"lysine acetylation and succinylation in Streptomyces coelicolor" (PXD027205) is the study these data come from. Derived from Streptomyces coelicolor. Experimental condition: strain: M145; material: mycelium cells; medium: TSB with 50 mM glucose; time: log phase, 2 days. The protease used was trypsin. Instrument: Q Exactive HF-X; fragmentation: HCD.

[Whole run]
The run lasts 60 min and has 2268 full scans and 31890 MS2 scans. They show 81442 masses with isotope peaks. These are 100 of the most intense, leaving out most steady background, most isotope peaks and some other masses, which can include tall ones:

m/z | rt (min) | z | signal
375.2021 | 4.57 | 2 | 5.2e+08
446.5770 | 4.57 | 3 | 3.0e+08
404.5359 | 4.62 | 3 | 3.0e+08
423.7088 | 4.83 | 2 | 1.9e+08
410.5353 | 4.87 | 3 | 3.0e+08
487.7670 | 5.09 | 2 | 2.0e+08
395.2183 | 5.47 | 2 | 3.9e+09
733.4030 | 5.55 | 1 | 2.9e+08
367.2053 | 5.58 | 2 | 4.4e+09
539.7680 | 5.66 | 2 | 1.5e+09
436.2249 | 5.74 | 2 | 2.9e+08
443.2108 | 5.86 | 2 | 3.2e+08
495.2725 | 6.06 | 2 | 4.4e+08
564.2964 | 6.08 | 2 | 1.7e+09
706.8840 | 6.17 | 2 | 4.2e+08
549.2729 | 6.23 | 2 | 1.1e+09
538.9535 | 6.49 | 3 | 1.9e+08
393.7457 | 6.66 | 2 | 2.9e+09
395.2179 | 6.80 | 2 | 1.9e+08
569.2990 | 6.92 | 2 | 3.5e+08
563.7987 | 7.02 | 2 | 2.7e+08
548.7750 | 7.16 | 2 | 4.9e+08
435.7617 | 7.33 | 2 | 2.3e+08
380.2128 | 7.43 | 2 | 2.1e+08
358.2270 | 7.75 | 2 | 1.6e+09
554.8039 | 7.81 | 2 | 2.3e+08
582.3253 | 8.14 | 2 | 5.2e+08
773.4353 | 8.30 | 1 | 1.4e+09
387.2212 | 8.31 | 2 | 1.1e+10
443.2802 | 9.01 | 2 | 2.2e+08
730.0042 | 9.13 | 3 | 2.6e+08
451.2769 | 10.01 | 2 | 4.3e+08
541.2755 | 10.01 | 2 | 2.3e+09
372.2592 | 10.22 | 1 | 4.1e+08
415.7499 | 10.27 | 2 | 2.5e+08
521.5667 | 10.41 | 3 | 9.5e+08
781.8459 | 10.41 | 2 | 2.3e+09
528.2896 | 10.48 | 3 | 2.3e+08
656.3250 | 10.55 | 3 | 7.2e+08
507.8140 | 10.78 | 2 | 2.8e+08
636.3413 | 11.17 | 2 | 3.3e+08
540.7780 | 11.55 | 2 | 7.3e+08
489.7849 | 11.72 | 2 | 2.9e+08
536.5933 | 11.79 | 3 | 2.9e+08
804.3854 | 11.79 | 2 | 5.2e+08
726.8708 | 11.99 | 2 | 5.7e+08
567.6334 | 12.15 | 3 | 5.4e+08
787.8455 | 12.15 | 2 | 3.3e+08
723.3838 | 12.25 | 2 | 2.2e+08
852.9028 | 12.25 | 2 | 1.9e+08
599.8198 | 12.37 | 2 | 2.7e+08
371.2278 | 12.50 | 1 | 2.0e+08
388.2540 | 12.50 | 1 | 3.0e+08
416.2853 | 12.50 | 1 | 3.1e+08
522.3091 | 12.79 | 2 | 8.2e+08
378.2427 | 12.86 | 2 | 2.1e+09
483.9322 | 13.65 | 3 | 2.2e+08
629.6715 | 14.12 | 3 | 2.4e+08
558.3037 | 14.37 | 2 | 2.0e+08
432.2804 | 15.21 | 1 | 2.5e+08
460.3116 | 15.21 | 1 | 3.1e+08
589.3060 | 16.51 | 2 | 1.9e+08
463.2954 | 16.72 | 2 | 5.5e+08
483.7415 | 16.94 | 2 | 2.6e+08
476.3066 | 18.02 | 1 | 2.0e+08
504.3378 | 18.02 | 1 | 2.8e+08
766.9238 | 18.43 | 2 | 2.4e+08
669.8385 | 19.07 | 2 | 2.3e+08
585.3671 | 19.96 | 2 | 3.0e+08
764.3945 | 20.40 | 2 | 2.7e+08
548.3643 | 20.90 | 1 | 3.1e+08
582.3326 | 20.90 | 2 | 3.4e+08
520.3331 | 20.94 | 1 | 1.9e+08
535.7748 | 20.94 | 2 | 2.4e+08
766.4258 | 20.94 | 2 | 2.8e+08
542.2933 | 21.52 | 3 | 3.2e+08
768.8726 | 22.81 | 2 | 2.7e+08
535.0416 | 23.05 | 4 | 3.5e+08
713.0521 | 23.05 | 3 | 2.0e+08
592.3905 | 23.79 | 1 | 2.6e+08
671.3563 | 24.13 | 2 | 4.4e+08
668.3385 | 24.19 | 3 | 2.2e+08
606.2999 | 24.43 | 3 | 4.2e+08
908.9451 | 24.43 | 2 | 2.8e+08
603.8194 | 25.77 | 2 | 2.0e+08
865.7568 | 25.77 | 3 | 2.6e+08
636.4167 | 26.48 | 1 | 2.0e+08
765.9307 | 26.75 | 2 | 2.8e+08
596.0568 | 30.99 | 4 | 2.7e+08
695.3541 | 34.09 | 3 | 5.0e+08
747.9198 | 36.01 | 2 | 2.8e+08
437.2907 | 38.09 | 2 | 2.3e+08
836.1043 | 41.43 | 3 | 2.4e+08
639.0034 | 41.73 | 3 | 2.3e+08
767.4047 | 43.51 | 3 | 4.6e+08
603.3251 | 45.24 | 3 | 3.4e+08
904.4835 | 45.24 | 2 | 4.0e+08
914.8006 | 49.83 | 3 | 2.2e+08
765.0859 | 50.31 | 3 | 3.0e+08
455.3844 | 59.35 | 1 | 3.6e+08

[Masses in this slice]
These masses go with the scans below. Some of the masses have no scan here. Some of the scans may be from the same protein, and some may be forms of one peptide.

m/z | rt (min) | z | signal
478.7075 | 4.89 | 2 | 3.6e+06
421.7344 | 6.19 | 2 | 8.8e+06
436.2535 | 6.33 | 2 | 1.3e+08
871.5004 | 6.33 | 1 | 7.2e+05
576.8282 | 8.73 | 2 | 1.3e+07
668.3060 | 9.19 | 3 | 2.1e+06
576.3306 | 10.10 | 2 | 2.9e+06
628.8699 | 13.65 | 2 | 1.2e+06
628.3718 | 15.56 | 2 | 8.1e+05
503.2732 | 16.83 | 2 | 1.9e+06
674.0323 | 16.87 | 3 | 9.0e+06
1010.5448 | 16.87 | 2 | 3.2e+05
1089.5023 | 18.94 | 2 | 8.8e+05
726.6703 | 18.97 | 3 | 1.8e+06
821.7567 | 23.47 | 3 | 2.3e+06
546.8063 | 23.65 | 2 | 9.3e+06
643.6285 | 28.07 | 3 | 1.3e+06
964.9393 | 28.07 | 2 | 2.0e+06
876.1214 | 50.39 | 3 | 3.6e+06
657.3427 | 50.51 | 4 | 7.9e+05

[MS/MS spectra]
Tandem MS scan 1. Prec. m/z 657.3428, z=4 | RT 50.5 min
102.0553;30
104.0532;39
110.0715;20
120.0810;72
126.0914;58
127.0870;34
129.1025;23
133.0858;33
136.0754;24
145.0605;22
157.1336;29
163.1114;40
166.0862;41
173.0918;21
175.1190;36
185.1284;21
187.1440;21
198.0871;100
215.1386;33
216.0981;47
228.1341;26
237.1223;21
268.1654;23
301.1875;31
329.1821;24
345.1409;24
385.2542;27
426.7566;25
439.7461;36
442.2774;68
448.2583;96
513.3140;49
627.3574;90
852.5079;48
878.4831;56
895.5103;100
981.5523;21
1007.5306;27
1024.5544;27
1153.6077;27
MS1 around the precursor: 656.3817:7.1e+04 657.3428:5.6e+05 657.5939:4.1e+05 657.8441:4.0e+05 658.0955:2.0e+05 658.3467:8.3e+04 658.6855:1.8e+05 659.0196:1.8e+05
Best candidate: GSAIATLTAVMTENLEEPK(carb)NAGPLR
ID confidence: low, 40%
Identified fragments:
175.1190 → y1
385.2542 → y3
442.2774 → y4
513.3140 → y5
627.3574 → y6
895.5103 → y8
448.2583 → y8^2
1024.5544 → y9
145.0605 → b2
216.0981 → b3
329.1821 → b4
878.4831 → y8-NH3
439.7461 → y8-NH3^2
1007.5306 → y9-NH3
198.0871 → b3-H2O
301.1875 → a4
157.1336 → int AI-CO
173.0918 → int AT
185.1284 → int AI
187.1440 → int TL-CO
215.1386 → int TL
228.1341 → int NL
268.1654 → int GPL
345.1409 → int TEN
102.0553 → imm. E
104.0532 → imm. M

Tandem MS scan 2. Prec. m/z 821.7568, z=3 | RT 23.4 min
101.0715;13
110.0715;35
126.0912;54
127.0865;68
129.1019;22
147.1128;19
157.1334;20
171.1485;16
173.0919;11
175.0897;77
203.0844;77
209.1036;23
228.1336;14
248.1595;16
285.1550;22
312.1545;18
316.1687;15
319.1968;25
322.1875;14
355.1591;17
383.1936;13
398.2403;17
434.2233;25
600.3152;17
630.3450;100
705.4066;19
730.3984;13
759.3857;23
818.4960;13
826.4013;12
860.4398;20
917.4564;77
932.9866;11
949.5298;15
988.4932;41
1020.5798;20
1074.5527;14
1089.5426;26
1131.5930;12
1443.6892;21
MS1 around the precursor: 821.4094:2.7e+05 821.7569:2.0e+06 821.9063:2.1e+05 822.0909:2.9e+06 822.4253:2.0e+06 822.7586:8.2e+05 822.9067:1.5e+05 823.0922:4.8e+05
Best candidate: AMLNK(ac)VIHAPEQTAGTEPVDATK
ID confidence: high, 99%
Identified fragments:
147.1128 → y1
248.1595 → y2
319.1968 → y3
434.2233 → y4
630.3450 → y6
759.3857 → y7
860.4398 → y8
917.4564 → y9
988.4932 → y10
1089.5426 → y11
1443.6892 → y14
826.4013 → y16^2
1074.5527 → y20^2
203.0844 → b2
316.1687 → b3
600.3152 → b5
949.5298 → b8
129.1019 → y1-H2O
209.1036 → y4-NH3^2
175.0897 → a2
173.0919 → int TA
228.1336 → int LN
285.1550 → int NK(ac)
312.1545 → int PVD
322.1875 → int IHA
355.1591 → int PEQ
383.1936 → int PVDA
398.2403 → int LNK(ac)
101.0715 → imm. Q
110.0715 → imm. H
126.0912 → imm. K(ac)-NH3

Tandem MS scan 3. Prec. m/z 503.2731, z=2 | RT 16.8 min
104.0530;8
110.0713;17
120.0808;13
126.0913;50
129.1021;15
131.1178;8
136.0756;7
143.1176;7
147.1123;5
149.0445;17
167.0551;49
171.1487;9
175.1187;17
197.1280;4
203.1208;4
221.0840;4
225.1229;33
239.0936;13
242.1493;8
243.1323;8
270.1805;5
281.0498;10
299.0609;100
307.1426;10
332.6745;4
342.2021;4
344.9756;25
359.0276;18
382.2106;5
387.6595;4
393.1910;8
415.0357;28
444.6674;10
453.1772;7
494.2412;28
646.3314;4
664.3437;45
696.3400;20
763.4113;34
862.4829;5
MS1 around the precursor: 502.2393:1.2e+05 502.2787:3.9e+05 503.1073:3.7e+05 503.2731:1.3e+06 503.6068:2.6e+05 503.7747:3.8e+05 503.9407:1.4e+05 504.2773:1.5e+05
Best candidate: (ac)-TVVK(ac)TSMR
ID confidence: high, 99%
Identified fragments:
175.1187 → y1
393.1910 → y3
494.2412 → y4
664.3437 → y5
332.6745 → y5^2
763.4113 → y6
382.2106 → y6^2
862.4829 → y7
243.1323 → b2
342.2021 → b3
646.3314 → y5-H2O
225.1229 → b2-H2O
104.0530 → imm. M
126.0913 → imm. K(ac)-NH3
143.1176 → imm. K(ac)

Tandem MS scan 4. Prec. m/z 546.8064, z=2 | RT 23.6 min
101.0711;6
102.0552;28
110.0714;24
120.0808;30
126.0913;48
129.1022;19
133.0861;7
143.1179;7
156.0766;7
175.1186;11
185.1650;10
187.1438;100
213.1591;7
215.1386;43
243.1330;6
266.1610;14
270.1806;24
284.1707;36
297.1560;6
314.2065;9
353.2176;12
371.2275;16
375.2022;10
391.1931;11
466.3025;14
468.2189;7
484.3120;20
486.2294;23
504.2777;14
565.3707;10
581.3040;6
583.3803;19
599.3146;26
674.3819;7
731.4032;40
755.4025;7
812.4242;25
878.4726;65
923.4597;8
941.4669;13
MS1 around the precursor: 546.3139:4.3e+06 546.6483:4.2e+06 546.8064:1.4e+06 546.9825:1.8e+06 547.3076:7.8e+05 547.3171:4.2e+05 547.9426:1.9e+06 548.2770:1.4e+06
Best candidate: TLFGK(ac)ISER
ID confidence: high, 98%
Identified fragments:
175.1186 → y1
391.1931 → y3
504.2777 → y4
674.3819 → y5
731.4032 → y6
878.4726 → y7
215.1386 → b2
187.1438 → a2
353.2176 → int K(ac)IS-H2O
371.2275 → int K(ac)IS
375.2022 → int FGK(ac)
102.0552 → imm. E
120.0808 → imm. F
126.0913 → imm. K(ac)-NH3
143.1179 → imm. K(ac)

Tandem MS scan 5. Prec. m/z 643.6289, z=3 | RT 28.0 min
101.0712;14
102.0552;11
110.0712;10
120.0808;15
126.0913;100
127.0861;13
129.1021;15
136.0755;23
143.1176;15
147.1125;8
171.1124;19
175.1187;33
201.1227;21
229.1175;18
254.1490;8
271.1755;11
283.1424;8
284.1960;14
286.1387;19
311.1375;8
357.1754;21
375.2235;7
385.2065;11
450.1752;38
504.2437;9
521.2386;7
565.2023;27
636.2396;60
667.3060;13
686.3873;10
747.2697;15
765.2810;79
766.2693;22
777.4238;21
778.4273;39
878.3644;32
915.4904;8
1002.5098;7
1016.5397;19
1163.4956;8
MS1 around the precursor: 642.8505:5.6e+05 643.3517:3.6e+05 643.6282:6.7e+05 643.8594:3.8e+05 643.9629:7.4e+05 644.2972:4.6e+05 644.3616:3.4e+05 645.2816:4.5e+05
Best candidate: VEQFYVDK(ac)LEADC(cam)DR
ID confidence: high, 99%
Identified fragments:
175.1187 → y1
450.1752 → y3
565.2023 → y4
636.2396 → y5
765.2810 → y6
878.3644 → y7
1163.4956 → y9
229.1175 → b2
357.1754 → b3
504.2437 → b4
667.3060 → b5
747.2697 → y6-H2O
201.1227 → a2
283.1424 → int FY-CO
284.1960 → int K(ac)L
286.1387 → int DK(ac)
311.1375 → int FY
385.2065 → int VDK(ac)
101.0712 → imm. Q
102.0552 → imm. E
120.0808 → imm. F
126.0913 → imm. K(ac)-NH3
136.0755 → imm. Y
143.1176 → imm. K(ac)

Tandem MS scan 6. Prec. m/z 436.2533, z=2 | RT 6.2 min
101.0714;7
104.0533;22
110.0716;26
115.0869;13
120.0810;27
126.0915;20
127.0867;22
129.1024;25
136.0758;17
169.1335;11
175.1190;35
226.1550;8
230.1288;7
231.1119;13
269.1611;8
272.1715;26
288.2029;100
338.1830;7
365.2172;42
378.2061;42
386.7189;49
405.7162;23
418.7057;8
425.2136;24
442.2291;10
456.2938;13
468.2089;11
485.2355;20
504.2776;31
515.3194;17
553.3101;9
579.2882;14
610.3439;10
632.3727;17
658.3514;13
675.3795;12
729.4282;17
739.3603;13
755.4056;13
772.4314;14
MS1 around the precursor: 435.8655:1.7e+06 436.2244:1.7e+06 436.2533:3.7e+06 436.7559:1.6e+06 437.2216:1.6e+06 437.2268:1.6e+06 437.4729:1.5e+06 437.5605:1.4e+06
Best candidate: VPK(carb)TDLR
ID confidence: fairly high, 90%
Identified fragments:
175.1190 → y1
288.2029 → y2
504.2776 → y4
675.3795 → y5
772.4314 → y6
386.7189 → y6^2
658.3514 → y5-NH3
755.4056 → y6-NH3
378.2061 → y6-NH3^2
169.1335 → a2
485.2355 → int PK(carb)TD

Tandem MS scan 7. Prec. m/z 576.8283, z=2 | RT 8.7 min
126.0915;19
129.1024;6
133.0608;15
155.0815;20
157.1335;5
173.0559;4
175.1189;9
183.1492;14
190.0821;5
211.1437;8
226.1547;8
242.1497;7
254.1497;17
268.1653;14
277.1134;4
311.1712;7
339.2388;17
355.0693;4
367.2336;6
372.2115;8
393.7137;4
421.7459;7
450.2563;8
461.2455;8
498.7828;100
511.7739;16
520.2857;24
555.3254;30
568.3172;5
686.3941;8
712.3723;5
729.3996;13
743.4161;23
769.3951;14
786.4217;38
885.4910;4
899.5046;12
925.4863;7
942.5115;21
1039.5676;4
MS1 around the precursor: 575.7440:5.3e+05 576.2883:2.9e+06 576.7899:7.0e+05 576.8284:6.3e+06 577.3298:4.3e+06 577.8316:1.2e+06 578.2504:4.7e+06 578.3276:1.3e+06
Best candidate: LPGVGPK(carb)SAQR
ID confidence: fairly high, 85%
Identified fragments:
175.1189 → y1
461.2455 → y4
729.3996 → y6
786.4217 → y7
393.7137 → y7^2
885.4910 → y8
942.5115 → y9
1039.5676 → y10
520.2857 → y10^2
211.1437 → b2
268.1653 → b3
367.2336 → b4
712.3723 → y6-NH3
769.3951 → y7-NH3
925.4863 → y9-NH3
511.7739 → y10-NH3^2
183.1492 → a2
339.2388 → a4
568.3172 → prec-NH3^2
254.1497 → int PGV
311.1712 → int PGVG

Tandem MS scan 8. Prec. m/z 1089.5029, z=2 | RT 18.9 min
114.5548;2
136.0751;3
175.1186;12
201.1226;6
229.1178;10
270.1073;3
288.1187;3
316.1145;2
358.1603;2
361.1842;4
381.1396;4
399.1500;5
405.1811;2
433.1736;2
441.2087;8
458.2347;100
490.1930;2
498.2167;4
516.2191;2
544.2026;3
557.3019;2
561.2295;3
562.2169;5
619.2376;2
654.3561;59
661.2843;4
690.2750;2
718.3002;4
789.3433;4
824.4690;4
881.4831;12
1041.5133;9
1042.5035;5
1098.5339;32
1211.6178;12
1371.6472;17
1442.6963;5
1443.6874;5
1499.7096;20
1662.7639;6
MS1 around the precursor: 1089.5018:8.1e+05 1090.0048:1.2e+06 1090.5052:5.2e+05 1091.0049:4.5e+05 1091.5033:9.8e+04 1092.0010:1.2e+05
Best candidate: VEEGTYGAC(cam)LGC(cam)GK(ac)PVPGER
ID confidence: high, 99%
Identified fragments:
175.1186 → y1
361.1842 → y3
458.2347 → y4
557.3019 → y5
654.3561 → y6
824.4690 → y7
881.4831 → y8
1041.5133 → y9
1098.5339 → y10
1211.6178 → y11
1371.6472 → y12
1442.6963 → y13
1499.7096 → y14
1662.7639 → y15
229.1178 → b2
358.1603 → b3
441.2087 → y4-NH3
498.2167 → b5-H2O
661.2843 → b6-H2O
718.3002 → b7-H2O
789.3433 → b8-H2O
201.1226 → a2
270.1073 → int EGT-H2O
288.1187 → int EGT
316.1145 → int EEG
136.0751 → imm. Y
1443.6874 → y13 13C

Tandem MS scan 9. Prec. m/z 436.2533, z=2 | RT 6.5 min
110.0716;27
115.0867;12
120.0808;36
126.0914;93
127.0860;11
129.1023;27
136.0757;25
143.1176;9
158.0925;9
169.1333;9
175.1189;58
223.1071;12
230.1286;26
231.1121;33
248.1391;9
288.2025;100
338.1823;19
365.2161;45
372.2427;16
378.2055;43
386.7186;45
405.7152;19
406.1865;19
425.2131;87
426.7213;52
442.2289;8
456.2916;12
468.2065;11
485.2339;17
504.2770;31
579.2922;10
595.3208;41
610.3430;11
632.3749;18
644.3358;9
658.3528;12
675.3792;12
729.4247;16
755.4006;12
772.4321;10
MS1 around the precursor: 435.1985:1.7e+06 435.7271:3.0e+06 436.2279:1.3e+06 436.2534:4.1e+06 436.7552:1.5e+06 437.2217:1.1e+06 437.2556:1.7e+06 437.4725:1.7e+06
Same precursor as scan 6 and at about the same time. The peaks in common include that scan's y1, y2, y4, y5, y6 and y6^2.
Best candidate: VPK(carb)TDLR
ID confidence: fairly high, 85%
Identified fragments:
175.1189 → y1
288.2025 → y2
504.2770 → y4
675.3792 → y5
772.4321 → y6
386.7186 → y6^2
158.0925 → y1-NH3
658.3528 → y5-NH3
755.4006 → y6-NH3
378.2055 → y6-NH3^2
169.1333 → a2
485.2339 → int PK(carb)TD

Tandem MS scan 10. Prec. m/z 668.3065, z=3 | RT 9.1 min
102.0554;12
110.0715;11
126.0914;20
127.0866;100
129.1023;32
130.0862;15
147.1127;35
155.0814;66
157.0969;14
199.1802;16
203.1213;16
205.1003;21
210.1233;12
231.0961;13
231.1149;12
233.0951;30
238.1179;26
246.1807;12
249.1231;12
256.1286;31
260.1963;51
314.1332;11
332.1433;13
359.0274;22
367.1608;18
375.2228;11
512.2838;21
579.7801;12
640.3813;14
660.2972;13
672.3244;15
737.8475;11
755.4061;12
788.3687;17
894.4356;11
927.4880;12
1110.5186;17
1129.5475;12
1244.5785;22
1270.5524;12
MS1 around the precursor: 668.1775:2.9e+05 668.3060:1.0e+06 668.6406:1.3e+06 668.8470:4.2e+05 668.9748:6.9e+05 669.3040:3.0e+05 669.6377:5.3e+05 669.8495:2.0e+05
Best candidate: no confident match

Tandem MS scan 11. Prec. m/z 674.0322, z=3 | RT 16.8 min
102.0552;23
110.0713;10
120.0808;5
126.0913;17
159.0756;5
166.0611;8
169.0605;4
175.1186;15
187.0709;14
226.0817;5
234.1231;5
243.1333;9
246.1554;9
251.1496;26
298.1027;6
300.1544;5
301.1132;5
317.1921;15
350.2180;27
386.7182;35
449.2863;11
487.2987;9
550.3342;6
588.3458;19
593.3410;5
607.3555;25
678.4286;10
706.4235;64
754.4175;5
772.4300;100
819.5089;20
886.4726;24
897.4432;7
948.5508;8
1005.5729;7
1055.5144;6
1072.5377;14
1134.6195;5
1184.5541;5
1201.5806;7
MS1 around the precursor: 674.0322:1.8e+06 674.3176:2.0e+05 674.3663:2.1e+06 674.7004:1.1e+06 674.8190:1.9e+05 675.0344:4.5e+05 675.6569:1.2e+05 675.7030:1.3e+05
Best candidate: IHVVTGVIEGENPSTK(ac)AAR
ID confidence: high, 99%
Identified fragments:
175.1186 → y1
246.1554 → y2
317.1921 → y3
487.2987 → y4
588.3458 → y5
772.4300 → y7
386.7182 → y7^2
886.4726 → y8
1072.5377 → y10
1201.5806 → y11
251.1496 → b2
350.2180 → b3
449.2863 → b4
550.3342 → b5
607.3555 → b6
706.4235 → b7
819.5089 → b8
948.5508 → b9
1005.5729 → b10
1134.6195 → b11
754.4175 → y7-H2O
1055.5144 → y10-NH3
1184.5541 → y11-NH3
678.4286 → a7
159.0756 → int TG
169.0605 → int EG-H2O
187.0709 → int EG
243.1333 → int IE
300.1544 → int IEG
301.1132 → int GEN
102.0552 → imm. E
110.0713 → imm. H
126.0913 → imm. K(ac)-NH3

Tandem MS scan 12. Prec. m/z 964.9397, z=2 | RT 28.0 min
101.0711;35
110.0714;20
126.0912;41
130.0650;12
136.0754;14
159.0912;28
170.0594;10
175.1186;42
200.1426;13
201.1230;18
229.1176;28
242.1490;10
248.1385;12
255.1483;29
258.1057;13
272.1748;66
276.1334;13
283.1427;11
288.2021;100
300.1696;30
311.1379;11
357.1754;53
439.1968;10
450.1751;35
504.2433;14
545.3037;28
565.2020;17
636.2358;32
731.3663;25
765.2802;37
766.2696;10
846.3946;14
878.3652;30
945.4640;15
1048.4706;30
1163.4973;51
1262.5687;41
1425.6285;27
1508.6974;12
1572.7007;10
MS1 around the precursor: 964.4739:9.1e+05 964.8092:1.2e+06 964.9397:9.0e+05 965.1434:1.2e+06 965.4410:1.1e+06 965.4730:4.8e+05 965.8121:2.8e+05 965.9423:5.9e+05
The same neutral mass as scan 5, in a different charge state and at about the same time. Shared peaks include scan 5's b4, y1, y3, y4, y5, y6, y7 and y9.
Best candidate: VEQFYVDK(ac)LEADC(cam)DR
ID confidence: high, 99%
Identified fragments:
175.1186 → y1
450.1751 → y3
565.2020 → y4
636.2358 → y5
765.2802 → y6
878.3652 → y7
1048.4706 → y8
1163.4973 → y9
1262.5687 → y10
1425.6285 → y11
1572.7007 → y12
229.1176 → b2
357.1754 → b3
504.2433 → b4
201.1230 → a2
248.1385 → int QF-CO
258.1057 → int EQ
276.1334 → int QF
283.1427 → int FY-CO
311.1379 → int FY
439.1968 → int QFY
101.0711 → imm. Q
126.0912 → imm. K(ac)-NH3
136.0754 → imm. Y

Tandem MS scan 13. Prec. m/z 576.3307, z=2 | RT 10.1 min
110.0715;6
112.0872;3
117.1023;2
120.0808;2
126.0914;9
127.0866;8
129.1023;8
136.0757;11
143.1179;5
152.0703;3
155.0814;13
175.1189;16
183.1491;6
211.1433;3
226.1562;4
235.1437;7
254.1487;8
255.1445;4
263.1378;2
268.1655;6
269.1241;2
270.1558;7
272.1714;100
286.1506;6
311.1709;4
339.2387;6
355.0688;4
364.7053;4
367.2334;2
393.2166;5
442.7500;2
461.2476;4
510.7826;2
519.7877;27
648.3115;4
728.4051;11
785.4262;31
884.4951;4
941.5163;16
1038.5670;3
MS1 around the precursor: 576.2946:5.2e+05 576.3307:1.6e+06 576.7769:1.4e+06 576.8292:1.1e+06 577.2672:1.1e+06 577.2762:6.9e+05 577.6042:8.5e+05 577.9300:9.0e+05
Compared with scan 7, the neutral mass is about 1.00 Da lighter. Shared peaks include that scan's b2, b3, b4, y1 and y4. Moved by the same mass, divided by the ion's charge: that scan's y6 to 728.4051, y7 to 785.4262, y7^2 to 393.2166, y8 to 884.4951, y9 to 941.5163.
Best candidate: LPGVGPK(ac)SAQR
ID confidence: high, 99%
Identified fragments:
175.1189 → y1
461.2476 → y4
728.4051 → y6
364.7053 → y6^2
785.4262 → y7
393.2166 → y7^2
884.4951 → y8
442.7500 → y8^2
941.5163 → y9
1038.5670 → y10
519.7877 → y10^2
211.1433 → b2
268.1655 → b3
367.2334 → b4
286.1506 → y2-NH3
510.7826 → y10-H2O^2
183.1491 → a2
339.2387 → a4
127.0866 → int PG-CO
155.0814 → int PG
254.1487 → int PGV
311.1709 → int PGVG
112.0872 → imm. R-NH3
126.0914 → imm. K(ac)-NH3
143.1179 → imm. K(ac)

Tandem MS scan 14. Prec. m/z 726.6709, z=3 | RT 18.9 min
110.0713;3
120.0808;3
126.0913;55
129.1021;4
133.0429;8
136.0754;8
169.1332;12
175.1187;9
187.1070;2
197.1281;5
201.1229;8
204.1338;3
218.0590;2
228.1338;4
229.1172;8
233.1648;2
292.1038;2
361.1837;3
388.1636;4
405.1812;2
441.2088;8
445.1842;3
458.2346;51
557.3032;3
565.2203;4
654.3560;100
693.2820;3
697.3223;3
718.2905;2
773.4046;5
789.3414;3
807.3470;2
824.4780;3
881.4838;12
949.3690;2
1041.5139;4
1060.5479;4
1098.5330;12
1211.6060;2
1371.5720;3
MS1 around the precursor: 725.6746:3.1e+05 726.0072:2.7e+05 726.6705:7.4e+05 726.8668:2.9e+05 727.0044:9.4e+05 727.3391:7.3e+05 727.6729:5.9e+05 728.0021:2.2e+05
Same neutral mass as scan 8, in a different charge state and at about the same time. Shared peaks include scan 8's y1, y3, y4, y5, y6, y8, y9 and y10.
Best candidate: VEEGTYGAC(cam)LGC(cam)GK(ac)PVPGER
ID confidence: high, 99%
Identified fragments:
175.1187 → y1
361.1837 → y3
458.2346 → y4
557.3032 → y5
654.3560 → y6
881.4838 → y8
1041.5139 → y9
1098.5330 → y10
229.1172 → b2
807.3470 → b8
441.2088 → y4-NH3
789.3414 → b8-H2O
949.3690 → b9-H2O
201.1229 → a2
169.1332 → int PV-CO
197.1281 → int PV
218.0590 → int GC(cam)
228.1338 → int GK(ac)
388.1636 → int C(cam)GK(ac)
445.1842 → int GC(cam)GK(ac)
126.0913 → imm. K(ac)-NH3
133.0429 → imm. C(cam)
136.0754 → imm. Y

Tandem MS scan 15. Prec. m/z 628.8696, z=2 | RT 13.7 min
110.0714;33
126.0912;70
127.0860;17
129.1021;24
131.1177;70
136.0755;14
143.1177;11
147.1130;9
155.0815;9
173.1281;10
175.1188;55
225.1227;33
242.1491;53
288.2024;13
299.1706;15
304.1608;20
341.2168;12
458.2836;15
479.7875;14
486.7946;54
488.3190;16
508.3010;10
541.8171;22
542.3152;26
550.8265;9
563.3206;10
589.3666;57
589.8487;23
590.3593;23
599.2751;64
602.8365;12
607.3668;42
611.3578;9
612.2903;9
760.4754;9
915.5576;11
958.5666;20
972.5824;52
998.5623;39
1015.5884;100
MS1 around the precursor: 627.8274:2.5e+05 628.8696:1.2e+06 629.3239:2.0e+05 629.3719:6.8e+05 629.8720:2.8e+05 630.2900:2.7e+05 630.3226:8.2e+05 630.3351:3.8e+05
Best candidate: LQGPTK(carb)TTVLR
ID confidence: fairly high, 90%
Identified fragments:
175.1188 → y1
288.2024 → y2
488.3190 → y4
589.3666 → y5
958.5666 → y8
479.7875 → y8^2
1015.5884 → y9
508.3010 → y9^2
242.1491 → b2
299.1706 → b3
541.8171 → b10^2
998.5623 → y9-NH3
563.3206 → y10-H2O^2
225.1227 → b2-NH3
127.0860 → int GP-CO
155.0815 → int GP
542.3152 → b10^2 13C

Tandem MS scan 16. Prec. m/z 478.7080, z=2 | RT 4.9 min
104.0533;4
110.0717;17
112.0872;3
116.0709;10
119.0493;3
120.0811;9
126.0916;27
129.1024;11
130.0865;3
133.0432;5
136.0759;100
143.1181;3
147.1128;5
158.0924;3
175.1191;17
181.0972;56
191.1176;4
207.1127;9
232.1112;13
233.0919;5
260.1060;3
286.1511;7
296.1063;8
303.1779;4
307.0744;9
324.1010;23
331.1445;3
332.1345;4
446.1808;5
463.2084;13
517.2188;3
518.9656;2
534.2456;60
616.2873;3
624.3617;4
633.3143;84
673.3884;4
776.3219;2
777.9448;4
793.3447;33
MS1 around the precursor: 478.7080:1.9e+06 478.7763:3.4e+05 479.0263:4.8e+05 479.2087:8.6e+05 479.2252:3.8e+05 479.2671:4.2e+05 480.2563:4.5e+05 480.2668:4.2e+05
Best candidate: YC(cam)VAC(cam)QR
ID confidence: high, 99%
Identified fragments:
175.1191 → y1
303.1779 → y2
463.2084 → y3
534.2456 → y4
633.3143 → y5
793.3447 → y6
324.1010 → b2
158.0924 → y1-NH3
286.1511 → y2-NH3
446.1808 → y3-NH3
517.2188 → y4-NH3
616.2873 → y5-NH3
776.3219 → y6-NH3
296.1063 → a2
232.1112 → int C(cam)V-CO
260.1060 → int C(cam)V
331.1445 → int C(cam)VA
112.0872 → imm. R-NH3
133.0432 → imm. C(cam)
136.0759 → imm. Y

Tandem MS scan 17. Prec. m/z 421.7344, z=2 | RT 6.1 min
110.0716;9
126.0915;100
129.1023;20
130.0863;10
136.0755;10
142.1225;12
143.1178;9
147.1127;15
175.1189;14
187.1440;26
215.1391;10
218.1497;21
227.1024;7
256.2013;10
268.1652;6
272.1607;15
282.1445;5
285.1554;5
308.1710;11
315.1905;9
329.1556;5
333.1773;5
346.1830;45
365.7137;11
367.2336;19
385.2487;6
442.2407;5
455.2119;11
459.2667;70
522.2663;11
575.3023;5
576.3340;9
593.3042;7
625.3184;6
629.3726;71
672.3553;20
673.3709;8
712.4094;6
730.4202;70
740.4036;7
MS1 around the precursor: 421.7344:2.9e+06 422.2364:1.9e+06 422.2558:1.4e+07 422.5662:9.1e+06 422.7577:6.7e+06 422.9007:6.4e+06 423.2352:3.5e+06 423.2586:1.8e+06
Best candidate: K(ac)PDELAK
ID confidence: fairly high, 90%
Identified fragments:
147.1127 → y1
218.1497 → y2
575.3023 → y5
672.3553 → y6
268.1652 → b2
625.3184 → b5
129.1023 → y1-H2O
130.0863 → y1-NH3
143.1178 → a1
126.0915 → imm. K(ac)-NH3

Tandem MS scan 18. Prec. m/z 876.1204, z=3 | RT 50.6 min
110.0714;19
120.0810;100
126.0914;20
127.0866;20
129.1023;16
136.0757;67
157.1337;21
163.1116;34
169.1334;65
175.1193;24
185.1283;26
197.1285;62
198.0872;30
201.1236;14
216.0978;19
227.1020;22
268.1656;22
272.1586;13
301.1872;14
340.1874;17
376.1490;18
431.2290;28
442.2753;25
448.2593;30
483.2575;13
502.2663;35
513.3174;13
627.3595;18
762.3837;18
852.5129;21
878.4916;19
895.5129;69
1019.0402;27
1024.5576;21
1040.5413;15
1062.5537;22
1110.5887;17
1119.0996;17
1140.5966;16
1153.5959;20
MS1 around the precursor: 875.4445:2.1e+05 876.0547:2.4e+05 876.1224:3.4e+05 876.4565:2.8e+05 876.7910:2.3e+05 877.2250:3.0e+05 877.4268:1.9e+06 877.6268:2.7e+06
Best candidate: GSAIATLTAVMTENLEEPK(carb)NAGPLR
ID confidence: low, 40%
Identified fragments:
175.1193 → y1
442.2753 → y4
513.3174 → y5
627.3595 → y6
895.5129 → y8
448.2593 → y8^2
1024.5576 → y9
1153.5959 → y10
216.0978 → b3
878.4916 → y8-NH3
1140.5966 → y21-H2O^2
198.0872 → b3-H2O
483.2575 → b6-H2O
268.1656 → int GPL
272.1586 → int SAI

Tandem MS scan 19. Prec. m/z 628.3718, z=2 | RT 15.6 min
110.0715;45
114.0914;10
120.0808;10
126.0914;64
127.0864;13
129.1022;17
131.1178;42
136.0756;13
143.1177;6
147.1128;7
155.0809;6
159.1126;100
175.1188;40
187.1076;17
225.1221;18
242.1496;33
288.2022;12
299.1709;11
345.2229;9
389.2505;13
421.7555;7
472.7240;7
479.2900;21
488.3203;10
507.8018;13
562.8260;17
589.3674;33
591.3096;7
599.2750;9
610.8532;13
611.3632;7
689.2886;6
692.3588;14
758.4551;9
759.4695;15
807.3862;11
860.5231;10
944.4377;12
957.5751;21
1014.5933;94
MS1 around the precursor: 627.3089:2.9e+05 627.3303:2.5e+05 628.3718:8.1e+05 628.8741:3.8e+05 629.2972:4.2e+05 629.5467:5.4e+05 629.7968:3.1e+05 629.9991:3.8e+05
Against scan 15, the neutral mass is about 1.00 Da lighter. Shared peaks include that scan's b2, b3, y1, y2, y4 and y5. Shifted by that mass, divided by the ion's charge: scan 15's y8 to 957.5751, y8^2 to 479.2900, y9 to 1014.5933, y9^2 to 507.8018.
Best candidate: LQGPTK(ac)TTVLR
ID confidence: high, 99%
Identified fragments:
175.1188 → y1
288.2022 → y2
488.3203 → y4
589.3674 → y5
759.4695 → y6
860.5231 → y7
957.5751 → y8
479.2900 → y8^2
1014.5933 → y9
507.8018 → y9^2
242.1496 → b2
299.1709 → b3
421.7555 → y7-H2O^2
562.8260 → y10-H2O^2
225.1221 → b2-NH3
127.0864 → int GP-CO
155.0809 → int GP
126.0914 → imm. K(ac)-NH3
143.1177 → imm. K(ac)

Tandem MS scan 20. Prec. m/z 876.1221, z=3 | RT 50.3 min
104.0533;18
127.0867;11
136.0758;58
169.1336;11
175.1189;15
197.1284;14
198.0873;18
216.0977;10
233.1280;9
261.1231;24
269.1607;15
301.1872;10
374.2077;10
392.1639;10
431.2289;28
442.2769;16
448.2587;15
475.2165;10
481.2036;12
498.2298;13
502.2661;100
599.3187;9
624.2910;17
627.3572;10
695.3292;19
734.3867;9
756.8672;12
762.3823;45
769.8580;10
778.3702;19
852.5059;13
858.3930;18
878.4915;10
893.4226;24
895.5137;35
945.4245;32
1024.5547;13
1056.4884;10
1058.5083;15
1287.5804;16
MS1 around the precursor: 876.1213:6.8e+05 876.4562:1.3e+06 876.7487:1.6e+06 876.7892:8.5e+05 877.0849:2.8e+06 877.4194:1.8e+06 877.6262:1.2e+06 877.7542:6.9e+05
Best candidate: GSAIATLTAVMTENLEEPK(carb)NAGPLR
ID confidence: low, 40%
Identified fragments:
175.1189 → y1
442.2769 → y4
627.3572 → y6
895.5137 → y8
448.2587 → y8^2
1024.5547 → y9
216.0977 → b3
878.4915 → y8-NH3
198.0873 → b3-H2O
104.0533 → imm. M

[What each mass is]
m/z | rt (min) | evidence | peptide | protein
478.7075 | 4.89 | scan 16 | YC(cam)VAC(cam)QR | Zinc finger DksA/TraR C4-type domain-containing protein (Q9ZBS4)
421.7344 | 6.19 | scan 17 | K(ac)PDELAK | dnaE
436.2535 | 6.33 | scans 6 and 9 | VPK(carb)TDLR | Corrinoid adenosyltransferase (Q9K4D0)
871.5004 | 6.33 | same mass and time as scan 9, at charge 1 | VPK(carb)TDLR | Corrinoid adenosyltransferase (Q9K4D0)
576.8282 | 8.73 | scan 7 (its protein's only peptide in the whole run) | LPGVGPK(carb)SAQR | recR (rests on one peptide)
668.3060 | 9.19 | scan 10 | not assigned | -
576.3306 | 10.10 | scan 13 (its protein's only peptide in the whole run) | LPGVGPK(ac)SAQR | recR (rests on one peptide)
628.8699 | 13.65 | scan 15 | LQGPTK(carb)TTVLR | dnaE
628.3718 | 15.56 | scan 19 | LQGPTK(ac)TTVLR | dnaE
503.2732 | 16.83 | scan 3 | (ac)-TVVK(ac)TSMR | ABC transport system integral membrane protein (Q9F2P0)
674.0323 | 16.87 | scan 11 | IHVVTGVIEGENPSTK(ac)AAR | rplD
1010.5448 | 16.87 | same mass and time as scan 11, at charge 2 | IHVVTGVIEGENPSTK(ac)AAR | rplD
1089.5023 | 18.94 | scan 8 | VEEGTYGAC(cam)LGC(cam)GK(ac)PVPGER | Zinc finger DksA/TraR C4-type domain-containing protein (Q9ZBS4)
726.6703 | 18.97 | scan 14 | VEEGTYGAC(cam)LGC(cam)GK(ac)PVPGER | Zinc finger DksA/TraR C4-type domain-containing protein (Q9ZBS4)
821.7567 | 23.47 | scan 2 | AMLNK(ac)VIHAPEQTAGTEPVDATK | pkaH
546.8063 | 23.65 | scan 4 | TLFGK(ac)ISER | rplD
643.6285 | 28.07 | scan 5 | VEQFYVDK(ac)LEADC(cam)DR | Corrinoid adenosyltransferase (Q9K4D0)
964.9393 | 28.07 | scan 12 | VEQFYVDK(ac)LEADC(cam)DR | Corrinoid adenosyltransferase (Q9K4D0)
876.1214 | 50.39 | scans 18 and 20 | GSAIATLTAVMTENLEEPK(carb)NAGPLR (only a guess) | pkaH, if the peptide is right
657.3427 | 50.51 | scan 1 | GSAIATLTAVMTENLEEPK(carb)NAGPLR (only a guess) | pkaH, if the peptide is right

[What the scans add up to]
- Scans 4 and 11: 2 peptides of Large ribosomal subunit protein uL4 (rplD, Q9L0D9). These scans cover residues 124-151 of its 219 residues.
- Scans 5, 6, 9 and 12: 2 peptides of Corrinoid adenosyltransferase (SCO5381, Q9K4D0). These scans cover residues 25-31 and 91-105 of its 190 residues.
- Scans 8, 14 and 16: 2 peptides of Zinc finger DksA/TraR C4-type domain-containing protein (SCO6164, Q9ZBS4). These scans cover residues 70-89 and 98-104 of its 108 residues.
- Scans 15, 17 and 19: 2 peptides of DNA polymerase III subunit alpha (dnaE, Q9Z618). These scans cover residues 737-743 and 1142-1152 of its 1179 residues.